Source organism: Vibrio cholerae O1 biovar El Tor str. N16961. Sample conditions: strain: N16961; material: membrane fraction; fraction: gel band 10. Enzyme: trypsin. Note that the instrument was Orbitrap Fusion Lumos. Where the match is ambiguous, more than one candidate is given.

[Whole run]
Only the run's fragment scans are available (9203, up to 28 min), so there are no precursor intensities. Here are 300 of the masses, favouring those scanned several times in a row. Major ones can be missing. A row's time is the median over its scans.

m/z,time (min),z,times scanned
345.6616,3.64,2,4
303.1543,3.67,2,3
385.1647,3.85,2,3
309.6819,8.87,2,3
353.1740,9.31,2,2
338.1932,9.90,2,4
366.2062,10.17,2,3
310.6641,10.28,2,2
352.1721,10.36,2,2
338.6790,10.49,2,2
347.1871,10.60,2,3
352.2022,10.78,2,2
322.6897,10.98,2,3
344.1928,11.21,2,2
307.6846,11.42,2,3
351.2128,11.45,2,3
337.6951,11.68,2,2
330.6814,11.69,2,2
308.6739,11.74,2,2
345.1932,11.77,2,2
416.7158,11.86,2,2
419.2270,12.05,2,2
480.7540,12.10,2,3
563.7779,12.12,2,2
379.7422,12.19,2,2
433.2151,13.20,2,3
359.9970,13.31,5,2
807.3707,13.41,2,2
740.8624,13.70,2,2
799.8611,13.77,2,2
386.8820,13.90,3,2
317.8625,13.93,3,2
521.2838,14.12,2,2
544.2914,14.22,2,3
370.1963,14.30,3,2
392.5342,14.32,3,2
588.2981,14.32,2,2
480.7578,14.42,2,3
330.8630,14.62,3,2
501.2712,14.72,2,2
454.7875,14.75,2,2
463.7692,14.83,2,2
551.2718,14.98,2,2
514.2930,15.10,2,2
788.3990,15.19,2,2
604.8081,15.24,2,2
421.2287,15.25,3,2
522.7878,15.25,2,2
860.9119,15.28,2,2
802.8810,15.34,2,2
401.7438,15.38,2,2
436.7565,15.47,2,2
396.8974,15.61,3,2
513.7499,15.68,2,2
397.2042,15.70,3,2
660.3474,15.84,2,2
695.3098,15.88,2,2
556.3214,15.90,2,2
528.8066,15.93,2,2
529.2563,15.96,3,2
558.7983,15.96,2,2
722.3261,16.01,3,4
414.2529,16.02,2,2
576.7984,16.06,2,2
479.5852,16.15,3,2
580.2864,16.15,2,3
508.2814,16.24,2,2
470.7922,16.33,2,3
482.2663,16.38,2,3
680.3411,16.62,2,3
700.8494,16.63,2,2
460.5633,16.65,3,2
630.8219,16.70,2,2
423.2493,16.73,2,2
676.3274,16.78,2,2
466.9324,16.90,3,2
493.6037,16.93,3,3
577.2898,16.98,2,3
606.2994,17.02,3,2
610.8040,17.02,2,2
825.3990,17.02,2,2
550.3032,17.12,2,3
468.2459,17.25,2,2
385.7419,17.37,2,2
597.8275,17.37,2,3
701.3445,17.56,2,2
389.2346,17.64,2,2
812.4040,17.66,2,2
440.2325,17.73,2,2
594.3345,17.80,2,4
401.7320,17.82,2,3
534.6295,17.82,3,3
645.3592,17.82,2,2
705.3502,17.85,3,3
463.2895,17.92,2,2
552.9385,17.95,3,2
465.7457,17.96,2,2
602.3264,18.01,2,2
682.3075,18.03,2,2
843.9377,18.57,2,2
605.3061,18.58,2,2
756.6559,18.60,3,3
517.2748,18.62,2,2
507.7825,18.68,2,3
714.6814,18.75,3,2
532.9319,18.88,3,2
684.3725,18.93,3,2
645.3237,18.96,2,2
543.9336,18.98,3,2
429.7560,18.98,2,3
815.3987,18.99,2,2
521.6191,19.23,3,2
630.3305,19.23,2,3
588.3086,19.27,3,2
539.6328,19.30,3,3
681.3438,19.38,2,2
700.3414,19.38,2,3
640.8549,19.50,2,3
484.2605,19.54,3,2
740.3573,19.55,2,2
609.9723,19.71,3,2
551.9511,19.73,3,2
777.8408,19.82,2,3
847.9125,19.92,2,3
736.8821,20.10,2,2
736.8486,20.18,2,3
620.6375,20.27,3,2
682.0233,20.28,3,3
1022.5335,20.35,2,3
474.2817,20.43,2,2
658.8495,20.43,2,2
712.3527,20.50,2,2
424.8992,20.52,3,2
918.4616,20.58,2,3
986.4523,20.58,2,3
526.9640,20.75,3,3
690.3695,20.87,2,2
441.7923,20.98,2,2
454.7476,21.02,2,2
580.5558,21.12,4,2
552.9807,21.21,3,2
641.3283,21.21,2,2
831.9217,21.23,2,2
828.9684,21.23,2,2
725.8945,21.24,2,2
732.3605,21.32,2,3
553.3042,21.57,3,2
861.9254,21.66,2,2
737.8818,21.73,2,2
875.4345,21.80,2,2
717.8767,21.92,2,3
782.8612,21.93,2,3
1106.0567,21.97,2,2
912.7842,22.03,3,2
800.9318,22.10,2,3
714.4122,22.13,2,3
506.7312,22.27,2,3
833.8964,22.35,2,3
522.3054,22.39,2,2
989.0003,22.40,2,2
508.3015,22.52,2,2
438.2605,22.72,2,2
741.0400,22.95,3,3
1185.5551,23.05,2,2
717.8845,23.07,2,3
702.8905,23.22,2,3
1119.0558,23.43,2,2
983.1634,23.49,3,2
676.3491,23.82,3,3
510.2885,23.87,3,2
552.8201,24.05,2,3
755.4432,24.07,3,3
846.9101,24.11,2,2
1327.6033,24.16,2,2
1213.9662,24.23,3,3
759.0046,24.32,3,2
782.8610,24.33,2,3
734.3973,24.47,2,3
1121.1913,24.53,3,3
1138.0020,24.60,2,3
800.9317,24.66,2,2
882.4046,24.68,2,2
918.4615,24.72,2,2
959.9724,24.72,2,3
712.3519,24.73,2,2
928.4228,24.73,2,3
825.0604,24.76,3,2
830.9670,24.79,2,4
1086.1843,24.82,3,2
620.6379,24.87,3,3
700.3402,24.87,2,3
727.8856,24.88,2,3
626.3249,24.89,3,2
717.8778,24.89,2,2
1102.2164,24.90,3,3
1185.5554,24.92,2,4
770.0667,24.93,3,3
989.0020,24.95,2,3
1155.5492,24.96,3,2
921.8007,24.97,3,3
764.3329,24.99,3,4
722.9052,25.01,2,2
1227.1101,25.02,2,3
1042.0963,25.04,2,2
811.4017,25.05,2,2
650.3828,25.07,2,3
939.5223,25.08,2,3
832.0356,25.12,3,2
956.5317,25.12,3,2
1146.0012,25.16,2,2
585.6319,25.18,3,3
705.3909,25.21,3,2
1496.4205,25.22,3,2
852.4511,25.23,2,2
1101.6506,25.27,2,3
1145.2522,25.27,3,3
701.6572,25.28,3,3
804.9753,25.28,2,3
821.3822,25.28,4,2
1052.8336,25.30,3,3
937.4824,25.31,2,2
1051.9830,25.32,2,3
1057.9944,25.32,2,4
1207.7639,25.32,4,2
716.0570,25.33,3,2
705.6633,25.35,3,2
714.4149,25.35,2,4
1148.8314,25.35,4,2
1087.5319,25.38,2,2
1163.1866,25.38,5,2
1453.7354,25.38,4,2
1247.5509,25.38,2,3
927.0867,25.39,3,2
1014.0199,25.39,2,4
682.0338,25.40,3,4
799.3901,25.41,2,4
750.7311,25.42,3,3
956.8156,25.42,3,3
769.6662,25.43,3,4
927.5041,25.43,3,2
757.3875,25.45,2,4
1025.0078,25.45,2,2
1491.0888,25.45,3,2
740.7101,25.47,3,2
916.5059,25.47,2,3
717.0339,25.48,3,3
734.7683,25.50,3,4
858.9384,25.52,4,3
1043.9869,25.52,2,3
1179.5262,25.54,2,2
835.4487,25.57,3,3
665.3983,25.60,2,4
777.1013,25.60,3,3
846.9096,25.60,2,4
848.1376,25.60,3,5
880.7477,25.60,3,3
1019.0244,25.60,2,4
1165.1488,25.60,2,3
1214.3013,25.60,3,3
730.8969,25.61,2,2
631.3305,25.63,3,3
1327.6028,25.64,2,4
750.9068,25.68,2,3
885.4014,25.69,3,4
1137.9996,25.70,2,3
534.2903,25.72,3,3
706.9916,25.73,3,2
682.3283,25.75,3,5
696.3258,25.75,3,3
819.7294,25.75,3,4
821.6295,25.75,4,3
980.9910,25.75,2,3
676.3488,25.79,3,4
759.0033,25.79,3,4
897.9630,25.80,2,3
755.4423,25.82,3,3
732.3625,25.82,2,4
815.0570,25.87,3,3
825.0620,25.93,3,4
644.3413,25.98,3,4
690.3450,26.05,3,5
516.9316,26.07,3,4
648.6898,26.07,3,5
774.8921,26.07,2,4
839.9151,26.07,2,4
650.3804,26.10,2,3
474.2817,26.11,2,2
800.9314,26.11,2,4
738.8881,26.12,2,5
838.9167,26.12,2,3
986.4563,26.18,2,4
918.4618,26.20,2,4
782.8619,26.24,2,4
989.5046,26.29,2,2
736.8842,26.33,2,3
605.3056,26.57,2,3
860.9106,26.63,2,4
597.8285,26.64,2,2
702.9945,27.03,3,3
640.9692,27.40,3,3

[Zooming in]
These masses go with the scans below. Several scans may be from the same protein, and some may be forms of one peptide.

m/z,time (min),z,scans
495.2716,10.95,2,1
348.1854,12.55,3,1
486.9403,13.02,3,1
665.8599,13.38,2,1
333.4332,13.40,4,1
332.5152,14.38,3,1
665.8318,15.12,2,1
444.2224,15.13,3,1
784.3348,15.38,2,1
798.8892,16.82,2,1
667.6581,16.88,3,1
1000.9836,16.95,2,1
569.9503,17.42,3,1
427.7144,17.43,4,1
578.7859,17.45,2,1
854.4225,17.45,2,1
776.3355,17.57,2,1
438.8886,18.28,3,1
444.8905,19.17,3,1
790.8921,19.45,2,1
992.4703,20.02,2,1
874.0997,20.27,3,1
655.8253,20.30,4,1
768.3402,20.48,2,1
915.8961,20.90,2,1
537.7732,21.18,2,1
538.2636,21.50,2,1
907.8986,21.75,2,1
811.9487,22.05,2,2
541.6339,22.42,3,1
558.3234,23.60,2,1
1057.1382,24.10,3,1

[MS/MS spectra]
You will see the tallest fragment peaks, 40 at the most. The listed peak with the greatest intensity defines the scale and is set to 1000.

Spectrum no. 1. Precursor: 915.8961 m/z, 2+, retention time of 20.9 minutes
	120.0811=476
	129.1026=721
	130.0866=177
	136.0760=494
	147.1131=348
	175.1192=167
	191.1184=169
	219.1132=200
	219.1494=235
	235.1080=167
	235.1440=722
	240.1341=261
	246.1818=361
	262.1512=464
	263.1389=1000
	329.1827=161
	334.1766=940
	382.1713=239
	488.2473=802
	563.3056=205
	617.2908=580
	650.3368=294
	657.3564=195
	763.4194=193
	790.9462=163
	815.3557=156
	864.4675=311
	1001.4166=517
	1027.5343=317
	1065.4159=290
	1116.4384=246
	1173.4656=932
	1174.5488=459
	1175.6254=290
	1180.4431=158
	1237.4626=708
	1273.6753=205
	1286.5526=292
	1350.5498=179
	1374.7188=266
Candidates:
* VYAFLGDGEM(ox)DEPESR (0.99)
From: Pyruvate dehydrogenase E1 component (VC_2414, Q9KPF4)
Fragment assignments:
120.08,immonium F
136.08,immonium Y
175.12,y1
191.12,internal AF-CO
219.11,internal AF
235.11,internal YA
235.14,a2
262.15,y2
263.14,b2
334.18,b3
488.25,y4
617.29,y5
815.36,y7-CH4SO
1001.42,y9-CH4SO
1065.42,y9
1116.44,y10-CH4SO
1173.47,y11-CH4SO
1180.44,y10
1237.46,y11
1286.55,y12-CH4SO
1350.55,y12
Another precursor seems to contribute: KEAQTVFYTLSSTEVK/2 at m/z 915.98, with y1 147.11, y2 246.18, b3 329.18, y5 563.31, y6 650.34, b6 657.36, y7 763.42, y8 864.47, y9 1027.53, y11 1273.68, y12 1374.72

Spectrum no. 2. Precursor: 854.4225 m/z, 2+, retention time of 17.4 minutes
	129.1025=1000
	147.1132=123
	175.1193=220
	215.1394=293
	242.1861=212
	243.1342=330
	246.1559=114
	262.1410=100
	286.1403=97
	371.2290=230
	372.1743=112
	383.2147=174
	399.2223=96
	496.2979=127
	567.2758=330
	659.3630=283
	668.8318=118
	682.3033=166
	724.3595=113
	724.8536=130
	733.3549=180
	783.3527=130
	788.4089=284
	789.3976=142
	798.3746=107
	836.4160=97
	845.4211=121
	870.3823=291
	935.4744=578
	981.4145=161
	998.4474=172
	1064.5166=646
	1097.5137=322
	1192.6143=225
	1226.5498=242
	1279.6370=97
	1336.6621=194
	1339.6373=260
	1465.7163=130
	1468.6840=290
Candidates:
* LEEGSKEFEYLHAR (0.99)
From: Pyruvate dehydrogenase E1 component (VC_2414, Q9KPF4)
Fragment assignments:
175.12,y1
215.14,a2
243.13,b2
246.16,y2
372.17,b3
383.21,y3
496.30,y4
659.36,y5
668.83,y11++
724.36,y12-H2O++
724.85,y12-NH3++
733.35,y12++
788.41,y6
845.42,precursor-H2O++
935.47,y7
1064.52,y8
1192.61,y9
1279.64,y10
1336.66,y11
1465.72,y12

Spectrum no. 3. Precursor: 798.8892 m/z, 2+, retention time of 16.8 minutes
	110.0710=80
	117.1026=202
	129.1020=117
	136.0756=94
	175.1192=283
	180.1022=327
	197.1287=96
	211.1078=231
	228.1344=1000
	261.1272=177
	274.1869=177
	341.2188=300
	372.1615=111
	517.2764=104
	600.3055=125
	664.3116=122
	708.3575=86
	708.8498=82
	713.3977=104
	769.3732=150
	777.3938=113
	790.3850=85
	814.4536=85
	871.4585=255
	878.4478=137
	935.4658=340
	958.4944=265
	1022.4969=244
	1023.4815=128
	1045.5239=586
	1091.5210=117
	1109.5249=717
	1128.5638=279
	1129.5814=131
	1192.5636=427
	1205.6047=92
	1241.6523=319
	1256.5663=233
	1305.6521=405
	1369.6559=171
Candidates:
* VQLM(ox)SSGTIM(ox)NEVR (0.99)
From: Pyruvate dehydrogenase E1 component (VC_2414, Q9KPF4)
Fragment assignments:
175.12,y1
211.11,b2-NH3
228.13,b2
261.13,internal LM(ox)
274.19,y2
341.22,b3
517.28,y4
664.31,y5
713.40,y6-CH4SO
777.39,y6
790.39,precursor-NH3++
878.45,y7
935.47,y8
958.49,y9-CH4SO
1022.50,y9
1045.52,y10-CH4SO
1091.52,y10-H2O
1109.52,y10
1192.56,y11-CH4SO
1256.57,y11
1305.65,y12-CH4SO
1369.66,y12

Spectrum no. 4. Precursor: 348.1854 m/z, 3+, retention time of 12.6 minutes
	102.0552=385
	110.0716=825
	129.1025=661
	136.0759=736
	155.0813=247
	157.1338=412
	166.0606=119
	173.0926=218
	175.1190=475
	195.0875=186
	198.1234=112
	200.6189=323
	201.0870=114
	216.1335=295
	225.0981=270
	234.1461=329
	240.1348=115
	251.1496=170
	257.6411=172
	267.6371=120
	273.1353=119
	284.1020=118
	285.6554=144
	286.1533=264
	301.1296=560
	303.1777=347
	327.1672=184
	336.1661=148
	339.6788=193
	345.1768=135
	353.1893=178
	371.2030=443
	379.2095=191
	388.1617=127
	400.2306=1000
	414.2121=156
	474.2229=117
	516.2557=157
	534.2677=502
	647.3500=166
Candidates:
* ALHGYTPQR (0.98)
From: Pyruvate dehydrogenase E1 component (VC_2414, Q9KPF4)
Fragment assignments:
110.07,immonium H
136.08,immonium Y
157.13,a2
175.12,y1
200.62,y3++
286.15,y2-NH3
303.18,y2
327.17,internal TPQ
379.21,b4
400.23,y3

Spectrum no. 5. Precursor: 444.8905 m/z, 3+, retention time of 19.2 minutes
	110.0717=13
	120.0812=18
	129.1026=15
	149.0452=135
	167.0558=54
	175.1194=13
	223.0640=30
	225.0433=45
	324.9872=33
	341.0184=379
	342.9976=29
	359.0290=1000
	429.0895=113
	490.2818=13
Candidates:
* KMDMTHVLAMR (0.60)
From: Pyruvate dehydrogenase E1 component (VC_2414, Q9KPF4), if the peptide is right
Fragment assignments:
110.07,immonium H
175.12,y1
490.28,y4

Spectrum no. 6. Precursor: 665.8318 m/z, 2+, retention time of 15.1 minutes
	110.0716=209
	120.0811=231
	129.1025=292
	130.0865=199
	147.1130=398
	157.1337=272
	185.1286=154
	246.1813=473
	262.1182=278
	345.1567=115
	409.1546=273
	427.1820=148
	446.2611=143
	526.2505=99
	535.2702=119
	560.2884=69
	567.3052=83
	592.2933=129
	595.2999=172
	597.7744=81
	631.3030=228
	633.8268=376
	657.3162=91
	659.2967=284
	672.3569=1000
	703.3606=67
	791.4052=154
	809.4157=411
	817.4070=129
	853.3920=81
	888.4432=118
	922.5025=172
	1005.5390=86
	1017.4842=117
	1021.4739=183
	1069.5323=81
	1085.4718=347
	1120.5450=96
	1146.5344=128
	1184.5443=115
Candidates:
* FNM(ox)LHPEAEVK (0.90)
From: Pyruvate dehydrogenase E1 component (VC_2414, Q9KPF4)
Fragment assignments:
110.07,immonium H
120.08,immonium F
129.10,y1-H2O
130.09,y1-NH3
147.11,y1
246.18,y2
262.12,b2
345.16,b3-CH4SO
409.15,b3
427.18,internal PEAE
446.26,y4
526.25,internal PEAEV
535.27,y9++
592.29,y10++
595.30,b5-CH4SO
631.30,a5
633.83,precursor-CH4SO++
657.32,precursor-NH3++
659.30,b5
672.36,y6
791.41,y7-H2O
809.42,y7
922.50,y8
1005.54,y9-CH4SO
1021.47,b9-CH4SO
1069.53,y9
1085.47,b9
1120.55,b10-CH4SO
1184.54,b10

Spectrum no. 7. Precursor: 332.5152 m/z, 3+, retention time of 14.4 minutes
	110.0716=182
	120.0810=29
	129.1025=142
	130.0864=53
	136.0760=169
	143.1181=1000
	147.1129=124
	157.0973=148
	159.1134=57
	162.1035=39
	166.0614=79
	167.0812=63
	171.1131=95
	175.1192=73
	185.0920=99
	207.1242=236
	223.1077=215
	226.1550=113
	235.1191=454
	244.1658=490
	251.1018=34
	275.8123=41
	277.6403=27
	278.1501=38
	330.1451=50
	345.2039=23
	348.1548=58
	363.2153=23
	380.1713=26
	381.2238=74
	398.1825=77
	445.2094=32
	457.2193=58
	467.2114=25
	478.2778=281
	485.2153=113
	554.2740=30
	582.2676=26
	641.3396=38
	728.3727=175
Candidates:
* GLPSYPHPK (0.99)
From: Pyruvate dehydrogenase E1 component (VC_2414, Q9KPF4)
Fragment assignments:
110.07,immonium H
129.10,y1-H2O
130.09,y1-NH3
136.08,immonium Y
143.12,a2
147.11,y1
157.10,internal PS-CO
167.08,internal PS-H2O
171.11,b2
185.09,internal PS
207.12,internal PH-CO
223.11,internal SY-CO
226.16,y2-H2O
235.12,internal PH
244.17,y2
251.10,internal SY
275.81,y7+++
330.15,internal PSY-H2O
348.15,internal PSY
363.22,y3-H2O
381.22,y3
398.18,internal YPH
445.21,internal PSYP
478.28,y4
485.22,internal SYPH
582.27,internal PSYPH
641.34,y5
728.37,y6

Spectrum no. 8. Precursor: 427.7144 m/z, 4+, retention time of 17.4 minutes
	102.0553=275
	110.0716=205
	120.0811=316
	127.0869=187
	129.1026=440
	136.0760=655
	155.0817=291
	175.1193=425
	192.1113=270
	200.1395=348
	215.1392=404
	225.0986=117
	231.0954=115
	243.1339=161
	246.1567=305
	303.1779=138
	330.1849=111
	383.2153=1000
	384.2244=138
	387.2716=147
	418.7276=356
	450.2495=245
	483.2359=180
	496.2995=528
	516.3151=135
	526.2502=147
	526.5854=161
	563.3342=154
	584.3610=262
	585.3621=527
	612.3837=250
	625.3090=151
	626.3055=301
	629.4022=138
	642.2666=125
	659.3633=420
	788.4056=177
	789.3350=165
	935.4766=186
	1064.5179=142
Same neutral mass as scan 2, at another charge and at about the same time. Recurring here: scan 2's y1, y2, y3, y4, y5, y6, y7 and y8.
Candidates:
* LEEGSKEFEYLHAR (0.99)
From: Pyruvate dehydrogenase E1 component (VC_2414, Q9KPF4)
Fragment assignments:
102.06,immonium E
110.07,immonium H
120.08,immonium F
136.08,immonium Y
175.12,y1
192.11,y3++
215.14,a2
243.13,b2
246.16,y2
330.18,y5++
383.22,y3
496.30,y4
659.36,y5
788.41,y6
935.48,y7
1064.52,y8

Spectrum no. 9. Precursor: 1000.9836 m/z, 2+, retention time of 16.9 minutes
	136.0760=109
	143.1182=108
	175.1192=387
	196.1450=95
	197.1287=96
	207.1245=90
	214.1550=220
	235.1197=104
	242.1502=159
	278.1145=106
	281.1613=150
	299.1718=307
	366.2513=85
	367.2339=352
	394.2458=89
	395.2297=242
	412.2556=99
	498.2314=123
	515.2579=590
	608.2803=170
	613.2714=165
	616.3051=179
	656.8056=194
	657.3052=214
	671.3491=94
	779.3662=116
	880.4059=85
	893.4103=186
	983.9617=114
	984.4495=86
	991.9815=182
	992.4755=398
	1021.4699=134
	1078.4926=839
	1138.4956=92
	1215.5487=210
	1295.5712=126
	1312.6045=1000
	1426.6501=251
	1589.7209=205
Candidates:
* QIGIYNPHGQNYTPQDR (0.99)
From: Pyruvate dehydrogenase E1 component (VC_2414, Q9KPF4)
Fragment assignments:
136.08,immonium Y
175.12,y1
207.12,internal PH-CO
214.16,a2
235.12,internal PH
242.15,b2
278.11,internal YN
281.16,b3-H2O
299.17,b3
394.25,b4-H2O
395.23,b4-NH3
412.26,b4
498.23,y4-NH3
515.26,y4
608.28,y10++
616.31,y5
656.81,y11++
657.31,y11++ isotope
671.35,b6-H2O
779.37,y6
880.41,y15++
893.41,y7
991.98,precursor-H2O++
992.48,precursor-NH3++
1021.47,y8
1078.49,y9
1215.55,y10
1295.57,y11-NH3
1312.60,y11
1426.65,y12
1589.72,y13

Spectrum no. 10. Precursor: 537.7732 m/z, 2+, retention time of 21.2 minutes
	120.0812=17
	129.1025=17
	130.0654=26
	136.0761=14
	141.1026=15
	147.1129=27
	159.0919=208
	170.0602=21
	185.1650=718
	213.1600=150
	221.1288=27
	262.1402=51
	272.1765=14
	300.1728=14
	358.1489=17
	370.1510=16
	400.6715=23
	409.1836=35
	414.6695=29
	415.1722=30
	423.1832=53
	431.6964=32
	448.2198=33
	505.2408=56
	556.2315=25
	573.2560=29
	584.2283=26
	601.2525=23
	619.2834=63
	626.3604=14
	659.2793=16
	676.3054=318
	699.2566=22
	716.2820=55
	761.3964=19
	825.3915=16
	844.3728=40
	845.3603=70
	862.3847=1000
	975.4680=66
Candidates:
* VIWGNGWDK (0.99)
From: Pyruvate dehydrogenase E1 component (VC_2414, Q9KPF4)
Fragment assignments:
129.10,y1-H2O
147.11,y1
159.09,immonium W
185.17,a2
213.16,b2
262.14,y2
272.18,internal IW-CO
300.17,internal IW
358.15,internal WGN
415.17,internal WGNG
423.18,y7-NH3++
431.70,y7++
448.22,y3
505.24,y4
619.28,y5
659.28,y6-NH3
676.31,y6
844.37,y7-H2O
845.36,y7-NH3
862.38,y7
975.47,y8

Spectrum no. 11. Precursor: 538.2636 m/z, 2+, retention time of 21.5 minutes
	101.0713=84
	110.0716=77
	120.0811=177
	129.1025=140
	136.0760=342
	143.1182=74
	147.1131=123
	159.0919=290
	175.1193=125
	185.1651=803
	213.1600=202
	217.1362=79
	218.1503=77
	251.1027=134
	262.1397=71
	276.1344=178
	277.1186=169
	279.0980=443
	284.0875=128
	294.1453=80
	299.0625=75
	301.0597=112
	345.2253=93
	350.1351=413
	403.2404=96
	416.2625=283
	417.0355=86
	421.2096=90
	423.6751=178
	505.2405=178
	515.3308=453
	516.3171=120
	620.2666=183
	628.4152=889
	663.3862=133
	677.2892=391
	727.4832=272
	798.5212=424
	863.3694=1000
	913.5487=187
Relative to scan 10, the neutral mass is about 0.98 Da heavier. Recurring here: that scan's b2, y1, y2 and y4. Shifted by that mass: that scan's y5 to 620.27, y6 to 677.29, y7 to 863.37.
Candidates:
* VIWGN(deam)GWDK (0.99)
From: Pyruvate dehydrogenase E1 component (VC_2414, Q9KPF4)
Fragment assignments:
129.10,y1-H2O
147.11,y1
159.09,immonium W
185.17,a2
213.16,b2
262.14,y2
423.68,y7-NH3++
505.24,y4
620.27,y5
677.29,y6
863.37,y7

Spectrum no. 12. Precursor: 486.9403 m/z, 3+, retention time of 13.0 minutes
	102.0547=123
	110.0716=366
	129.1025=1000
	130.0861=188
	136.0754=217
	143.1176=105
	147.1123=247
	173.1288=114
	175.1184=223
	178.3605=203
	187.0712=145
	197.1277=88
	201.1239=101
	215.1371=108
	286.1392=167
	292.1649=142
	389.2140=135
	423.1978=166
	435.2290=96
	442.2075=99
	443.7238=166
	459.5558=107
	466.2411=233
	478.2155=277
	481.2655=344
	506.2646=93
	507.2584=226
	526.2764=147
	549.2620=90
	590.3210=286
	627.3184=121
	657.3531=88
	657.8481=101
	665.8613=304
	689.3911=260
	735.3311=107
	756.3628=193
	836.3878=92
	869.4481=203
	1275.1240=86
Candidates:
* KGIYKLETHAGNK (0.99)
From: Pyruvate dehydrogenase E1 component (VC_2414, Q9KPF4)
Fragment assignments:
102.05,immonium E
110.07,immonium H
129.10,y1-H2O
130.09,y1-NH3
136.08,immonium Y
147.11,y1
389.21,y4
435.23,y8++
481.27,precursor-NH3+++
526.28,y5
627.32,y6
657.35,y12-NH3++
665.86,y12++
756.36,y7
869.45,y8

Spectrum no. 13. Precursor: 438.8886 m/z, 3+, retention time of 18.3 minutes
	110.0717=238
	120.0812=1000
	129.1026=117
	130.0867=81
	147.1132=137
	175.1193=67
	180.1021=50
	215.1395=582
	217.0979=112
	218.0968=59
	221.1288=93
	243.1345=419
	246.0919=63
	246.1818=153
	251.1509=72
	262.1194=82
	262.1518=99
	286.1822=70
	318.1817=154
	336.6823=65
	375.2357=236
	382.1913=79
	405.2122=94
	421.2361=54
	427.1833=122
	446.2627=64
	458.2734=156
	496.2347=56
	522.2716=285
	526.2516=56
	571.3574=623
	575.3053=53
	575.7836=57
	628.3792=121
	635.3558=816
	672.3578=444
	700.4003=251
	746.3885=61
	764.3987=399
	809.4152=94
Against scan 6, this peptide measures about 16.01 Da lighter. The peaks in common include that scan's b2, y1, y2, y4, y6 and y7.
Candidates:
* FNMLHPEAEVK (0.99)
From: Pyruvate dehydrogenase E1 component (VC_2414, Q9KPF4)
Fragment assignments:
110.07,immonium H
120.08,immonium F
129.10,y1-H2O
130.09,y1-NH3
147.11,y1
246.18,y2
262.12,b2
336.68,y6++
382.19,internal MLH
405.21,y7++
427.18,internal PEAE
446.26,y4
496.23,internal NMLH
526.25,internal PEAEV
575.31,y5
575.78,y10-NH3++
672.36,y6
809.42,y7

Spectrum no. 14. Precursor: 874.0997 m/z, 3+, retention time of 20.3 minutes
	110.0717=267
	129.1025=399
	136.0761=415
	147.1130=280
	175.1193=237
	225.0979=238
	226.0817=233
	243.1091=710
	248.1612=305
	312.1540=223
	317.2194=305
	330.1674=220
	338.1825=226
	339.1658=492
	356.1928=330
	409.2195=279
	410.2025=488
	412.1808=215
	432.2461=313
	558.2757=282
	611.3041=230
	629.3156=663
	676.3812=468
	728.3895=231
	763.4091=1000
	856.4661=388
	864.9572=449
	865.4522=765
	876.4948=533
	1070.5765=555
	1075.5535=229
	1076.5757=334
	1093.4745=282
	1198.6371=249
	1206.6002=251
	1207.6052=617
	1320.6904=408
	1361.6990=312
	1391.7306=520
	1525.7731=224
Candidates:
* APNEKDGGDLVYYQGHISPGIYAR (0.90)
From: Pyruvate dehydrogenase E1 component (VC_2414, Q9KPF4)
Fragment assignments:
110.07,immonium H
136.08,immonium Y
175.12,y1
338.18,internal HIS
409.22,y3
412.18,b4
676.38,y6
763.41,y7
876.49,y8
1070.58,y10
1198.64,y11
1361.70,y12

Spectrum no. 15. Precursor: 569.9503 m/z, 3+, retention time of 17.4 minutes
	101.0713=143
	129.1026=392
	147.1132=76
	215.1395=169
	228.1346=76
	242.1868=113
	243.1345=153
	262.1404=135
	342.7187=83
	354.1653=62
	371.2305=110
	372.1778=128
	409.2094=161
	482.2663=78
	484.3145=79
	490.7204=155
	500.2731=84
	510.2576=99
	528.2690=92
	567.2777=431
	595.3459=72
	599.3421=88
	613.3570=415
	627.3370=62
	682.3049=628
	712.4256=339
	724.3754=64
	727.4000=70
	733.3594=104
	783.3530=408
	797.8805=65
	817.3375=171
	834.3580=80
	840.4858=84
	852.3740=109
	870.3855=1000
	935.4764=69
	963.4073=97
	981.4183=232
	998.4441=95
The same neutral mass as scan 2, at another charge and at about the same time. The peaks in common include scan 2's b2, b3, y7 and y12++.
Candidates:
* LEEGSKEFEYLHAR (0.90)
From: Pyruvate dehydrogenase E1 component (VC_2414, Q9KPF4)
Fragment assignments:
215.14,a2
243.13,b2
354.17,b3-H2O
372.18,b3
733.36,y12++
797.88,y13++
935.48,y7
Another precursor seems to contribute: LKELEVQSTDGTFDK/3 at m/z 570.63, with y1 147.11, b2 242.19, y2 262.14, b3 371.23, y3 409.21, b4 484.31, y4 510.26, y5 567.28, b5 613.36, y6 682.30, b6 712.43, y7 783.35, b7 840.49, y8 870.39, y9 998.44

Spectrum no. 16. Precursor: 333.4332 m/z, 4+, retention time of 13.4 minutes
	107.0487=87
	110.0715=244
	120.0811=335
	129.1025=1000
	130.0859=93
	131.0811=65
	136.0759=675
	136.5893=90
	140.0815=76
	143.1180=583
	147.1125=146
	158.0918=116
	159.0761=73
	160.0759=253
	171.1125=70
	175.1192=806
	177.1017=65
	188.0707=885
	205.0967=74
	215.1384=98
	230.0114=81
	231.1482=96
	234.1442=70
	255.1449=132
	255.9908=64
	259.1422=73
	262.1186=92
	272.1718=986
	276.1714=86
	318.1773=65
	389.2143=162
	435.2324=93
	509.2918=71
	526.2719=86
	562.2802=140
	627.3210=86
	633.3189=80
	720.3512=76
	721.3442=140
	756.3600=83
Against scan 12, the neutral mass is about 128.10 Da lighter. The peaks in common include that scan's y1, y4, y5, y6, y7 and y8++.
Candidates:
* GIYKLETHAGNK (0.99)
From: Pyruvate dehydrogenase E1 component (VC_2414, Q9KPF4)
Fragment assignments:
110.07,immonium H
129.10,y1-H2O
130.09,y1-NH3
131.08,y2++
136.08,immonium Y
143.12,a2
147.11,y1
171.11,b2
318.18,y3
389.21,y4
435.23,y8++
526.27,y5
627.32,y6
756.36,y7

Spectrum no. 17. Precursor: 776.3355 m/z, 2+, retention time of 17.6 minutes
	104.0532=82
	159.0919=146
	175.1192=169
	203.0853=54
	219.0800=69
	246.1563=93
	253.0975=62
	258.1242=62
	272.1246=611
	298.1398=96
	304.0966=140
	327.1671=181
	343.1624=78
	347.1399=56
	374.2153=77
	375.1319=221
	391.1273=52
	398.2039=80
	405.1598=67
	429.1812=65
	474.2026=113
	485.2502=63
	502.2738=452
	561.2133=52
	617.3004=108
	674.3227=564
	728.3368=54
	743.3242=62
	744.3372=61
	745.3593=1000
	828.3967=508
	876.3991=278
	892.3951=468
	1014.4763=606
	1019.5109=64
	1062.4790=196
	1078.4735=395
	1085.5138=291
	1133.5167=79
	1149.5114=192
Candidates:
* VGDMAWM(ox)AGDQQAR (0.98)
From: Pyruvate dehydrogenase E1 component (VC_2414, Q9KPF4)
Fragment assignments:
104.05,immonium M
159.09,immonium W
175.12,y1
203.09,internal MA
219.08,internal M(ox)A
246.16,y2
258.12,internal AW
272.12,b3
304.10,internal GDM
374.22,y3
375.13,internal GDMA
391.13,internal M(ox)AGD
405.16,internal AWM(ox)
474.20,b5
485.25,y4-NH3
502.27,y4
617.30,y5
674.32,y6
728.34,y7-NH3
743.32,b7-CH4SO
744.34,precursor-CH4SO++
745.36,y7
828.40,y8-CH4SO
892.40,y8
1014.48,y9-CH4SO
1078.47,y9
1085.51,y10-CH4SO
1149.51,y10

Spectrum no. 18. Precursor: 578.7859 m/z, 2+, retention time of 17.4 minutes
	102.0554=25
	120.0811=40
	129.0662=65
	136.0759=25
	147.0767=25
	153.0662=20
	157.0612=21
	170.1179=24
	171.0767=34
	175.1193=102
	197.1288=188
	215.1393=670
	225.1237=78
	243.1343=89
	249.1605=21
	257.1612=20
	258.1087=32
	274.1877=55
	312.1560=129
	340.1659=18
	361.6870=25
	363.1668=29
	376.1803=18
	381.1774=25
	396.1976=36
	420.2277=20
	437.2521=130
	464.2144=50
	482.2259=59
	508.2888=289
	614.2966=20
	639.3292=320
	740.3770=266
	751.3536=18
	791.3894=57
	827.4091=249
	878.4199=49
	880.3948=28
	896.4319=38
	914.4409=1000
Candidates:
* EISSTMAYVR (0.99)
From: Pyruvate dehydrogenase E1 component (VC_2414, Q9KPF4)
Fragment assignments:
102.06,a1
136.08,immonium Y
175.12,y1
215.14,a2
225.12,b2-H2O
243.13,b2
257.16,y2-NH3
274.19,y2
312.16,b3-H2O
361.69,y6-H2O++
420.23,y3-NH3
437.25,y3
508.29,y4
639.33,y5
740.38,y6
827.41,y7
896.43,y8-H2O
914.44,y8

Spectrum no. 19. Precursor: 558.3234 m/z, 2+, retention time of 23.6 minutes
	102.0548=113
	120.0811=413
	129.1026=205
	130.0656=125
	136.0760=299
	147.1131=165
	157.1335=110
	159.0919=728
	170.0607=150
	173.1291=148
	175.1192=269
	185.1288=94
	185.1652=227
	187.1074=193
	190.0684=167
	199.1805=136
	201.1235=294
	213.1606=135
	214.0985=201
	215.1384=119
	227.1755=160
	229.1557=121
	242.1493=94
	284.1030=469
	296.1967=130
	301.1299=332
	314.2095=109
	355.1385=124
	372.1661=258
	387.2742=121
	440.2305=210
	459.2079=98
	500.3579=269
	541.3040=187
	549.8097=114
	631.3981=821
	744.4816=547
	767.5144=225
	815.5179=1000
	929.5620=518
Candidates:
* WNAIMIVLR (0.99)
From: Pyruvate dehydrogenase E1 component (VC_2414, Q9KPF4)
Fragment assignments:
157.13,internal AI-CO
159.09,immonium W
175.12,y1
185.13,internal AI
185.17,internal IV-CO
213.16,internal IV
284.10,b2-NH3
301.13,b2
355.14,b3-NH3
372.17,b3
387.27,y3
500.36,y4
549.81,precursor-NH3++
631.40,y5
744.48,y6
815.52,y7
929.56,y8

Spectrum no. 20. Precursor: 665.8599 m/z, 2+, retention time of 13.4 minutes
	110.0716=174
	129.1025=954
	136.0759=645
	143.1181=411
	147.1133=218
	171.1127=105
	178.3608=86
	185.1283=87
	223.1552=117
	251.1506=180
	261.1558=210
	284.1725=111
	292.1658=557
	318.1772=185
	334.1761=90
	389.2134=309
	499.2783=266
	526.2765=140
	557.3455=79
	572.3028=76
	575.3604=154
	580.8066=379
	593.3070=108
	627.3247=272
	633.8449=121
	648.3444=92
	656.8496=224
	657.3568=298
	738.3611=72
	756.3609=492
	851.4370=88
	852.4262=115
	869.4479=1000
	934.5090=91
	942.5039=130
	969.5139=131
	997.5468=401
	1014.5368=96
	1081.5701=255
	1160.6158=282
The same neutral mass as scan 16, in a different charge state and at about the same time. The peaks in common include that scan's b2, y1, y3, y4, y5, y6 and y7.
Candidates:
* GIYKLETHAGNK (0.99)
From: Pyruvate dehydrogenase E1 component (VC_2414, Q9KPF4)
Fragment assignments:
110.07,immonium H
129.10,y1-H2O
136.08,immonium Y
143.12,a2
147.11,y1
171.11,b2
261.16,y2
292.17,internal YK
318.18,y3
334.18,b3
389.21,y4
499.28,y9++
526.28,y5
557.35,b5-H2O
572.30,y10-NH3++
575.36,b5
580.81,y10++
627.32,y6
656.85,precursor-H2O++
657.36,precursor-NH3++
738.36,y7-H2O
756.36,y7
851.44,y8-H2O
852.43,y8-NH3
869.45,y8
942.50,b8
997.55,y9
1160.62,y10

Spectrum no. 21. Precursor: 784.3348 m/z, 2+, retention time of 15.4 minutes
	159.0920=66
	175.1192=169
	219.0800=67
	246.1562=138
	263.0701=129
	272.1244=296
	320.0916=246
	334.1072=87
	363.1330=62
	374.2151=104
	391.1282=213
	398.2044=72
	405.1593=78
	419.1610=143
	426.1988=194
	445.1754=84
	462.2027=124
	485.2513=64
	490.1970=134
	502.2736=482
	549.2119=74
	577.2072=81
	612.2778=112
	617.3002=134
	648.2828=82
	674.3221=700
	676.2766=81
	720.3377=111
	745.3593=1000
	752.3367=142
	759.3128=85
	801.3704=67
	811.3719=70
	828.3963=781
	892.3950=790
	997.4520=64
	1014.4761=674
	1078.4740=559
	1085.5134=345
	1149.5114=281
Against scan 17, this peptide measures about 16.00 Da heavier. Shared peaks include that scan's y3, y4, y5, y6, y7, y8, y9 and y10. Moved by the same mass: scan 17's b5 to 490.20.
Candidates:
* VGDM(ox)AWM(ox)AGDQQAR (0.99)
From: Pyruvate dehydrogenase E1 component (VC_2414, Q9KPF4)
Fragment assignments:
159.09,immonium W
175.12,y1
219.08,internal M(ox)A
246.16,y2
263.07,internal DM(ox)
272.12,b3
320.09,internal GDM(ox)
334.11,internal DM(ox)A
374.22,y3
391.13,internal GDM(ox)A
405.16,internal M(ox)AW
419.16,b4
426.20,b5-CH4SO
462.20,a5
485.25,y4-NH3
490.20,b5
502.27,y4
612.28,b6-CH4SO
617.30,y5
648.28,a6
674.32,y6
676.28,b6
745.36,y7
752.34,precursor-CH4SO++
759.31,b7-CH4SO
828.40,y8-CH4SO
892.40,y8
1014.48,y9-CH4SO
1078.47,y9
1085.51,y10-CH4SO
1149.51,y10

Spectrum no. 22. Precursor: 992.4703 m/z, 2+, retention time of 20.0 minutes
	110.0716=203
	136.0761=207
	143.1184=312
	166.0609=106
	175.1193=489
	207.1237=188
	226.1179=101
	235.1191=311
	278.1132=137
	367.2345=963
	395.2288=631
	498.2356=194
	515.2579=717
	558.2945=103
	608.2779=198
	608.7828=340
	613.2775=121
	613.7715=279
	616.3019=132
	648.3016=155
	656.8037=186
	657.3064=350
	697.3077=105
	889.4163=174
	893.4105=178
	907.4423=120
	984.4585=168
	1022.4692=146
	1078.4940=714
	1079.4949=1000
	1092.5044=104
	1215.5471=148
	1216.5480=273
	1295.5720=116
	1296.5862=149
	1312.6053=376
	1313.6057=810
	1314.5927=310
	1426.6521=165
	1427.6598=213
Compared with scan 9, the neutral mass is about 17.03 Da lighter. The peaks in common include that scan's y5, y7, y9, y10, y10++, y11, y11++ and y12. Moved by the same mass: scan 9's b4 to 395.23.
Candidates:
* (pyro)-QIGIYNPHGQNYTPQDR (0.99)
From: Pyruvate dehydrogenase E1 component (VC_2414, Q9KPF4)
Fragment assignments:
110.07,immonium H
136.08,immonium Y
175.12,y1
207.12,internal PH-CO
226.12,internal PQ
235.12,internal PH
278.11,internal YN
367.23,a4
395.23,b4
498.24,y4-NH3
515.26,y4
558.29,b5
608.28,y10++
616.30,y5
656.80,y11++
697.31,internal PHGQNY
889.42,b8-NH3
893.41,y7
1078.49,y9
1215.55,y10
1295.57,y11-NH3
1296.59,y11-NH3 isotope
1312.61,y11
1426.65,y12
1427.66,y12 isotope

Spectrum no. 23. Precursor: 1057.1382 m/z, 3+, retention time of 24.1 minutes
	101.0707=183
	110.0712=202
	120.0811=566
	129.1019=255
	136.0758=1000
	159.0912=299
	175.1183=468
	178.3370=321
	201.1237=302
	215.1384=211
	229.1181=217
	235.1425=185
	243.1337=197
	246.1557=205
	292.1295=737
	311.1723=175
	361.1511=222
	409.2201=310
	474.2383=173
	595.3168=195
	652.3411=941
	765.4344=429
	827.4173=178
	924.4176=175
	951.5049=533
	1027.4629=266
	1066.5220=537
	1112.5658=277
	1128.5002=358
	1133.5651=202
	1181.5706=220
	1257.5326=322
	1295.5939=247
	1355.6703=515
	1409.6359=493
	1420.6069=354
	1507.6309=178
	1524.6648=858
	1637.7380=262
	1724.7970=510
Candidates:
* DLELGGHMASFQSSAAFYETC(cam)FNHFFR (0.90)
From: Pyruvate dehydrogenase E1 component (VC_2414, Q9KPF4)
Fragment assignments:
101.07,immonium Q
110.07,immonium H
120.08,immonium F
136.08,immonium Y
175.12,y1
201.12,a2
229.12,b2
924.42,b9
1027.46,y7
1128.50,y8
1257.53,y9
1420.61,y10
Another precursor seems to contribute: AGYVSIDNNDDWLGSVYAR/2 at m/z 1057.99, with y2 246.16, b3 292.13, y3 409.22, y5 595.32, y6 652.34, y8 951.50, y9 1066.52, y11 1295.59, y12 1409.64, y13 1524.66

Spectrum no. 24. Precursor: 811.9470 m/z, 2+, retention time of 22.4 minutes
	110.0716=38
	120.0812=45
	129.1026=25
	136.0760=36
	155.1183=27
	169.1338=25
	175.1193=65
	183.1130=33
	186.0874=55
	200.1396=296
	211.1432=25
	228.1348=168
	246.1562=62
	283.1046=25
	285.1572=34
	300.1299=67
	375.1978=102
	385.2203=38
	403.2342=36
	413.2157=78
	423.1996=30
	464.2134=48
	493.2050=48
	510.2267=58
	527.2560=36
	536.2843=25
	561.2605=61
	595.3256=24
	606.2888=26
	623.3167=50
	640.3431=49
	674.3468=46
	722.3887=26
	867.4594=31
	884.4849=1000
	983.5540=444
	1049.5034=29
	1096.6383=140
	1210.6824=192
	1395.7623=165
Candidates:
* NIGQNIVPIIADEAR (0.99)
From: Pyruvate dehydrogenase E1 component (VC_2414, Q9KPF4)
Fragment assignments:
175.12,y1
186.09,internal GQ
200.14,a2
211.14,internal PI
228.13,b2
246.16,y2
285.16,b3
300.13,internal GQN
375.20,y3
385.22,a4
413.22,b4
510.23,b5-NH3
527.26,b5
561.26,y5
623.32,b6-NH3
640.34,b6
674.35,y6
722.39,b7-NH3
867.46,y8-NH3
884.48,y8
983.55,y9
1096.64,y10
1210.68,y11
1395.76,y13

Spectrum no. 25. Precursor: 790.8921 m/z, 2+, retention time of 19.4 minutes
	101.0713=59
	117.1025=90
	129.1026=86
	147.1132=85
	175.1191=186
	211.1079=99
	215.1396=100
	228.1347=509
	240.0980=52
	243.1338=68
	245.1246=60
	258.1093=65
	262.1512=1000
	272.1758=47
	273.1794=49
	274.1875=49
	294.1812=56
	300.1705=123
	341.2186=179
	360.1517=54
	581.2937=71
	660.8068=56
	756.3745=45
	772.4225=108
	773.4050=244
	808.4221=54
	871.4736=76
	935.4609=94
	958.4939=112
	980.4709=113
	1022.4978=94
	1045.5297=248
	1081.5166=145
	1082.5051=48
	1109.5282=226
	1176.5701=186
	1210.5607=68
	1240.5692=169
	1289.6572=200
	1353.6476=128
Against scan 3, the neutral mass is about 15.99 Da lighter. The peaks in common include that scan's b2, b3, y1, y2, y8, y9 and y10. Moved by the same mass: that scan's y11 to 1240.57, y12 to 1353.65.
Candidates:
* VQLMSSGTIM(ox)NEVR (0.99)
From: Pyruvate dehydrogenase E1 component (VC_2414, Q9KPF4)
Fragment assignments:
101.07,immonium Q
175.12,y1
211.11,b2-NH3
228.13,b2
274.19,y2
341.22,b3
935.46,y8
958.49,y9-CH4SO
1022.50,y9
1045.53,y10-CH4SO
1109.53,y10
1176.57,y11-CH4SO
1240.57,y11
1289.66,y12-CH4SO
1353.65,y12

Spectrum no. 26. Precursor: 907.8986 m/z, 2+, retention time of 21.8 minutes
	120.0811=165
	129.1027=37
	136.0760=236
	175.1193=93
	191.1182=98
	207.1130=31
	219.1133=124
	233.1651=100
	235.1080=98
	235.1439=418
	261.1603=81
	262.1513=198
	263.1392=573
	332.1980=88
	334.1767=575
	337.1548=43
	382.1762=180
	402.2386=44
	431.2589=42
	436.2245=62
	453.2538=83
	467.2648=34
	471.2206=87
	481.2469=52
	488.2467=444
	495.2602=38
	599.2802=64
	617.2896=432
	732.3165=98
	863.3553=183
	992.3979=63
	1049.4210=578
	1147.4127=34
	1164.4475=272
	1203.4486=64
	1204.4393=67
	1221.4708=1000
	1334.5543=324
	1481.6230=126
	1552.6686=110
Relative to scan 1, the neutral mass is about 16.00 Da lighter. The peaks in common include scan 1's b2, b3, y1, y2, y4 and y5. Shifted by that mass: scan 1's y9 to 1049.42, y10 to 1164.45, y11 to 1221.47, y12 to 1334.55.
Candidates:
* VYAFLGDGEMDEPESR (0.99)
From: Pyruvate dehydrogenase E1 component (VC_2414, Q9KPF4)
Fragment assignments:
120.08,immonium F
136.08,immonium Y
175.12,y1
191.12,internal AF-CO
207.11,internal YA-CO
219.11,internal AF
233.17,internal FL-CO
235.11,internal YA
235.14,a2
261.16,internal FL
262.15,y2
263.14,b2
332.20,internal AFL
334.18,b3
382.18,internal YAF
453.25,a4
471.22,y4-NH3
481.25,b4
488.25,y4
495.26,internal YAFL
599.28,y5-H2O
617.29,y5
732.32,y6
863.36,y7
992.40,y8
1049.42,y9
1147.41,y10-NH3
1164.45,y10
1203.45,y11-H2O
1204.44,y11-NH3
1221.47,y11
1334.55,y12
1481.62,y13
1552.67,y14

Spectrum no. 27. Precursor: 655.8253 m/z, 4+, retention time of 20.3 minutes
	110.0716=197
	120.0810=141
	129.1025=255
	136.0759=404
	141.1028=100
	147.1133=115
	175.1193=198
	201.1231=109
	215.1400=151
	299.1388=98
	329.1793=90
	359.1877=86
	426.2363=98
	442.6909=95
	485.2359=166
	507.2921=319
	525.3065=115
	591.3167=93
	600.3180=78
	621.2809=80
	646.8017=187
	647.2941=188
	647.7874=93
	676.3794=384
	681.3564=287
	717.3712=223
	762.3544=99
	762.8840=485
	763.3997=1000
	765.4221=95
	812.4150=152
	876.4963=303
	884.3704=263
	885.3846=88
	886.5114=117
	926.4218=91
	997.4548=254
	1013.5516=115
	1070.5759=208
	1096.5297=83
The same neutral mass as scan 14, at another charge and at about the same time. Recurring here: scan 14's y1, y6, y8 and y10.
Candidates:
* APNEKDGGDLVYYQGHISPGIYAR (0.90)
From: Pyruvate dehydrogenase E1 component (VC_2414, Q9KPF4)
Fragment assignments:
110.07,immonium H
136.08,immonium Y
141.10,a2
175.12,y1
201.12,internal IS
442.69,b9++
676.38,y6
681.36,y12++
762.88,y13++
812.42,y14++
876.50,y8
884.37,b9
997.45,b10
1013.55,y9
1070.58,y10
1096.53,b11

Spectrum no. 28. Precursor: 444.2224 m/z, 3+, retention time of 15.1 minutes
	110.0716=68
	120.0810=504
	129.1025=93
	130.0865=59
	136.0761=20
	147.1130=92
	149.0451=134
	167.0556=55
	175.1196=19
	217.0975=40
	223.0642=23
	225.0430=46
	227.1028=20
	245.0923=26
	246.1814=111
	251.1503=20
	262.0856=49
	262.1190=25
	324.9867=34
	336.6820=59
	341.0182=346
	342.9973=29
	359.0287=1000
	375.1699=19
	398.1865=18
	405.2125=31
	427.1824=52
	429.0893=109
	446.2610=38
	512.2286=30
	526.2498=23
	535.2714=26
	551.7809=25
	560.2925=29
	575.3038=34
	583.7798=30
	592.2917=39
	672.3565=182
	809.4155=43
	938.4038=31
Same neutral mass as scan 6, at another charge and at about the same time. The peaks in common include that scan's b2, y1, y2, y4, y6, y7, y9++ and y10++.
Candidates:
* FNM(ox)LHPEAEVK (0.99)
From: Pyruvate dehydrogenase E1 component (VC_2414, Q9KPF4)
Fragment assignments:
110.07,immonium H
120.08,immonium F
129.10,y1-H2O
130.09,y1-NH3
147.11,y1
245.09,b2-NH3
246.18,y2
262.12,b2
336.68,y6++
375.17,internal NM(ox)L
398.19,internal M(ox)LH
405.21,y7++
427.18,internal PEAE
446.26,y4
512.23,internal NM(ox)LH
526.25,internal PEAEV
535.27,y9++
560.29,y10-CH4SO++
575.30,y5
592.29,y10++
672.36,y6
809.42,y7

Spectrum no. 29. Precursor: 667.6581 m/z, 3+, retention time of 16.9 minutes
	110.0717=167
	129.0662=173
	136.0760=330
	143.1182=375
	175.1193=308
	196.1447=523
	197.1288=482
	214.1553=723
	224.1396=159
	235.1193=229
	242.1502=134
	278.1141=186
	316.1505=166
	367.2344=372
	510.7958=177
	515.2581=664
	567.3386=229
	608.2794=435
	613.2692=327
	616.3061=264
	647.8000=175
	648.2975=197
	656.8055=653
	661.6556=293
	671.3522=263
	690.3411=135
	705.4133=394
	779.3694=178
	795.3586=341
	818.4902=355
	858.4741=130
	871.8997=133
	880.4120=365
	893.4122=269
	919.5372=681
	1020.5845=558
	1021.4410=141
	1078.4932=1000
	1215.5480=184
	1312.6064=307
Same neutral mass as scan 9, in a different charge state and at about the same time. Shared peaks include that scan's y6, y7, y9, y10, y10++, y11, y11++ and y15++.
Candidates:
* QIGIYNPHGQNYTPQDR (0.99)
From: Pyruvate dehydrogenase E1 component (VC_2414, Q9KPF4)
Fragment assignments:
110.07,immonium H
136.08,immonium Y
175.12,y1
214.16,a2
224.14,b2-H2O
235.12,internal PH
242.15,b2
278.11,internal YN
515.26,y4
608.28,y10++
616.31,y5
647.80,y11-H2O++
648.30,y11-NH3++
656.81,y11++
661.66,precursor-H2O+++
671.35,b6-H2O
779.37,y6
795.36,y13++
871.90,y15-NH3++
880.41,y15++
893.41,y7
1078.49,y9
1215.55,y10
1312.61,y11
Another precursor seems to contribute: SDLTTIARPYAK/2 at m/z 668.37, with b3 316.15, y7 818.49, b8 858.47, y8 919.54, y9 1020.58

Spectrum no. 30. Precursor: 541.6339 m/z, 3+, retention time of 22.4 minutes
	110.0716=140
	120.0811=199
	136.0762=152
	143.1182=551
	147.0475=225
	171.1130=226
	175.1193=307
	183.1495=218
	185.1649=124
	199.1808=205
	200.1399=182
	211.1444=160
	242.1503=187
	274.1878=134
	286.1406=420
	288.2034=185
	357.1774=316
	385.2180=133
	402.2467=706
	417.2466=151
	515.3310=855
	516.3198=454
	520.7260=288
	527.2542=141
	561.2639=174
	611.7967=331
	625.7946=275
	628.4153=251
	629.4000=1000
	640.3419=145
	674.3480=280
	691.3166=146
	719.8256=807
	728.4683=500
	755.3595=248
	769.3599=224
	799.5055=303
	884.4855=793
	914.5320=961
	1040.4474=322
Same neutral mass as scan 24, at another charge and at about the same time. The peaks in common include scan 24's b5, b6, y1, y5, y6 and y8.
Candidates:
* NIGQNIVPIIADEAR (0.90)
From: Pyruvate dehydrogenase E1 component (VC_2414, Q9KPF4)
Fragment assignments:
175.12,y1
200.14,a2
385.22,y7-H2O++
527.25,b5
561.26,y5
640.34,b6
674.35,y6
884.49,y8

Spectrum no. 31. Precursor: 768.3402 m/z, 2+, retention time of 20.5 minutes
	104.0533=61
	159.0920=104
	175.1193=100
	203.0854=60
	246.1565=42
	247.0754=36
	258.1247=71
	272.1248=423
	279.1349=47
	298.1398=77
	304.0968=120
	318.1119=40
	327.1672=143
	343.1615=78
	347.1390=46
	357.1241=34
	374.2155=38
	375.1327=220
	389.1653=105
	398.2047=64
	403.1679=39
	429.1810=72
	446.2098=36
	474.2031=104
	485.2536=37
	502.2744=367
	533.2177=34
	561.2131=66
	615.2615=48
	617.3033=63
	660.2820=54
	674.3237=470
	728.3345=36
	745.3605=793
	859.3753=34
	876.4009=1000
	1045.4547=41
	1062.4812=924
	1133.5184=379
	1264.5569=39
Compared with scan 17, this peptide measures about 15.99 Da lighter. Shared peaks include scan 17's b5, y1, y2, y3, y4, y5, y6 and y7. Moved by the same mass: scan 17's y8 to 876.40, y9 to 1062.48, y10 to 1133.52.
Candidates:
* VGDMAWMAGDQQAR (0.99)
From: Pyruvate dehydrogenase E1 component (VC_2414, Q9KPF4)
Fragment assignments:
104.05,immonium M
159.09,immonium W
175.12,y1
203.09,internal MA
246.16,y2
247.08,internal DM
258.12,internal AW
272.12,b3
304.10,internal GDM
318.11,internal DMA
374.22,y3
375.13,internal GDMA
389.17,internal MAW
403.17,b4
446.21,a5
474.20,b5
502.27,y4
617.30,y5
660.28,b6
674.32,y6
728.33,y7-NH3
745.36,y7
859.38,y8-NH3
876.40,y8
1045.45,y9-NH3
1062.48,y9
1133.52,y10
1264.56,y11

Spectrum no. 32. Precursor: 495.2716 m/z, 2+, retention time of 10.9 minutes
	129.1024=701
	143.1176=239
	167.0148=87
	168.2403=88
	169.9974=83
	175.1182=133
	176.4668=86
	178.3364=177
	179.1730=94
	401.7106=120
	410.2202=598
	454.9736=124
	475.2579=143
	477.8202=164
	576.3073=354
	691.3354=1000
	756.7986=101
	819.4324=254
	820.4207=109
Candidates:
* GLKDTTAQR (0.99)
From: Pyruvate dehydrogenase E1 component (VC_2414, Q9KPF4)
Fragment assignments:
143.12,a2
175.12,y1
401.71,y7-NH3++
410.22,y7++
475.26,y4
576.31,y5
691.34,y6
819.43,y7

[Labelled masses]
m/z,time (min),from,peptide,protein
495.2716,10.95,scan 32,GLKDTTAQR,Pyruvate dehydrogenase E1 component (Q9KPF4)
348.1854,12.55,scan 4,ALHGYTPQR,Pyruvate dehydrogenase E1 component (Q9KPF4)
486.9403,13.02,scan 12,KGIYKLETHAGNK,Pyruvate dehydrogenase E1 component (Q9KPF4)
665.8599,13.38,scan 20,GIYKLETHAGNK,Pyruvate dehydrogenase E1 component (Q9KPF4)
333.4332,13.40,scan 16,GIYKLETHAGNK,Pyruvate dehydrogenase E1 component (Q9KPF4)
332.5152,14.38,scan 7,GLPSYPHPK,Pyruvate dehydrogenase E1 component (Q9KPF4)
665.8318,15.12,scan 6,FNM(ox)LHPEAEVK,Pyruvate dehydrogenase E1 component (Q9KPF4)
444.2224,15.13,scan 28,FNM(ox)LHPEAEVK,Pyruvate dehydrogenase E1 component (Q9KPF4)
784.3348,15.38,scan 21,VGDM(ox)AWM(ox)AGDQQAR,Pyruvate dehydrogenase E1 component (Q9KPF4)
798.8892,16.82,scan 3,VQLM(ox)SSGTIM(ox)NEVR,Pyruvate dehydrogenase E1 component (Q9KPF4)
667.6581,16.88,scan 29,QIGIYNPHGQNYTPQDR,Pyruvate dehydrogenase E1 component (Q9KPF4)
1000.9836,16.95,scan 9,QIGIYNPHGQNYTPQDR,Pyruvate dehydrogenase E1 component (Q9KPF4)
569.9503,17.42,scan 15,LEEGSKEFEYLHAR,Pyruvate dehydrogenase E1 component (Q9KPF4)
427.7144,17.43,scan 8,LEEGSKEFEYLHAR,Pyruvate dehydrogenase E1 component (Q9KPF4)
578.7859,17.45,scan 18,EISSTMAYVR,Pyruvate dehydrogenase E1 component (Q9KPF4)
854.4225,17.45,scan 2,LEEGSKEFEYLHAR,Pyruvate dehydrogenase E1 component (Q9KPF4)
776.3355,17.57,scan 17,VGDMAWM(ox)AGDQQAR,Pyruvate dehydrogenase E1 component (Q9KPF4)
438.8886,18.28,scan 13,FNMLHPEAEVK,Pyruvate dehydrogenase E1 component (Q9KPF4)
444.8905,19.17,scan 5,KMDMTHVLAMR (uncertain),"Pyruvate dehydrogenase E1 component (Q9KPF4), if the peptide is right"
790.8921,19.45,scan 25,VQLMSSGTIM(ox)NEVR,Pyruvate dehydrogenase E1 component (Q9KPF4)
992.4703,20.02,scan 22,(pyro)-QIGIYNPHGQNYTPQDR,Pyruvate dehydrogenase E1 component (Q9KPF4)
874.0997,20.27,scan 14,APNEKDGGDLVYYQGHISPGIYAR,Pyruvate dehydrogenase E1 component (Q9KPF4)
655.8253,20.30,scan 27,APNEKDGGDLVYYQGHISPGIYAR,Pyruvate dehydrogenase E1 component (Q9KPF4)
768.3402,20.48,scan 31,VGDMAWMAGDQQAR,Pyruvate dehydrogenase E1 component (Q9KPF4)
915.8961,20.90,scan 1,VYAFLGDGEM(ox)DEPESR,Pyruvate dehydrogenase E1 component (Q9KPF4)
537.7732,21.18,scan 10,VIWGNGWDK,Pyruvate dehydrogenase E1 component (Q9KPF4)
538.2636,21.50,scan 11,VIWGN(deam)GWDK,Pyruvate dehydrogenase E1 component (Q9KPF4)
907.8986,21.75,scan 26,VYAFLGDGEMDEPESR,Pyruvate dehydrogenase E1 component (Q9KPF4)
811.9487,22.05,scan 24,NIGQNIVPIIADEAR,Pyruvate dehydrogenase E1 component (Q9KPF4)
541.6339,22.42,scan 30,NIGQNIVPIIADEAR,Pyruvate dehydrogenase E1 component (Q9KPF4)
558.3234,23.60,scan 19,WNAIMIVLR,Pyruvate dehydrogenase E1 component (Q9KPF4)
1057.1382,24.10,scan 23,DLELGGHMASFQSSAAFYETC(cam)FNHFFR,Pyruvate dehydrogenase E1 component (Q9KPF4)

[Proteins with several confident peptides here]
- Scans 1, 2, 3, 4, 6, 7, 8, 9, 10, 11, 12, 13, 14, 15, 16, 17, 18, 19, 20, 21, 22, 23, 24, 25, 26, 27, 28, 29, 30, 31 and 32: 17 peptides of Pyruvate dehydrogenase E1 component (VC_2414, Q9KPF4). These scans cover residues 86-94, 99-149, 172-180, 214-238, 291-299, 442-455, 458-466, 492-501, 511-525, 535-551, 608-621, 711-723, 726-739 and 774-784 of its 886 residues. Scan 5 may belong here too.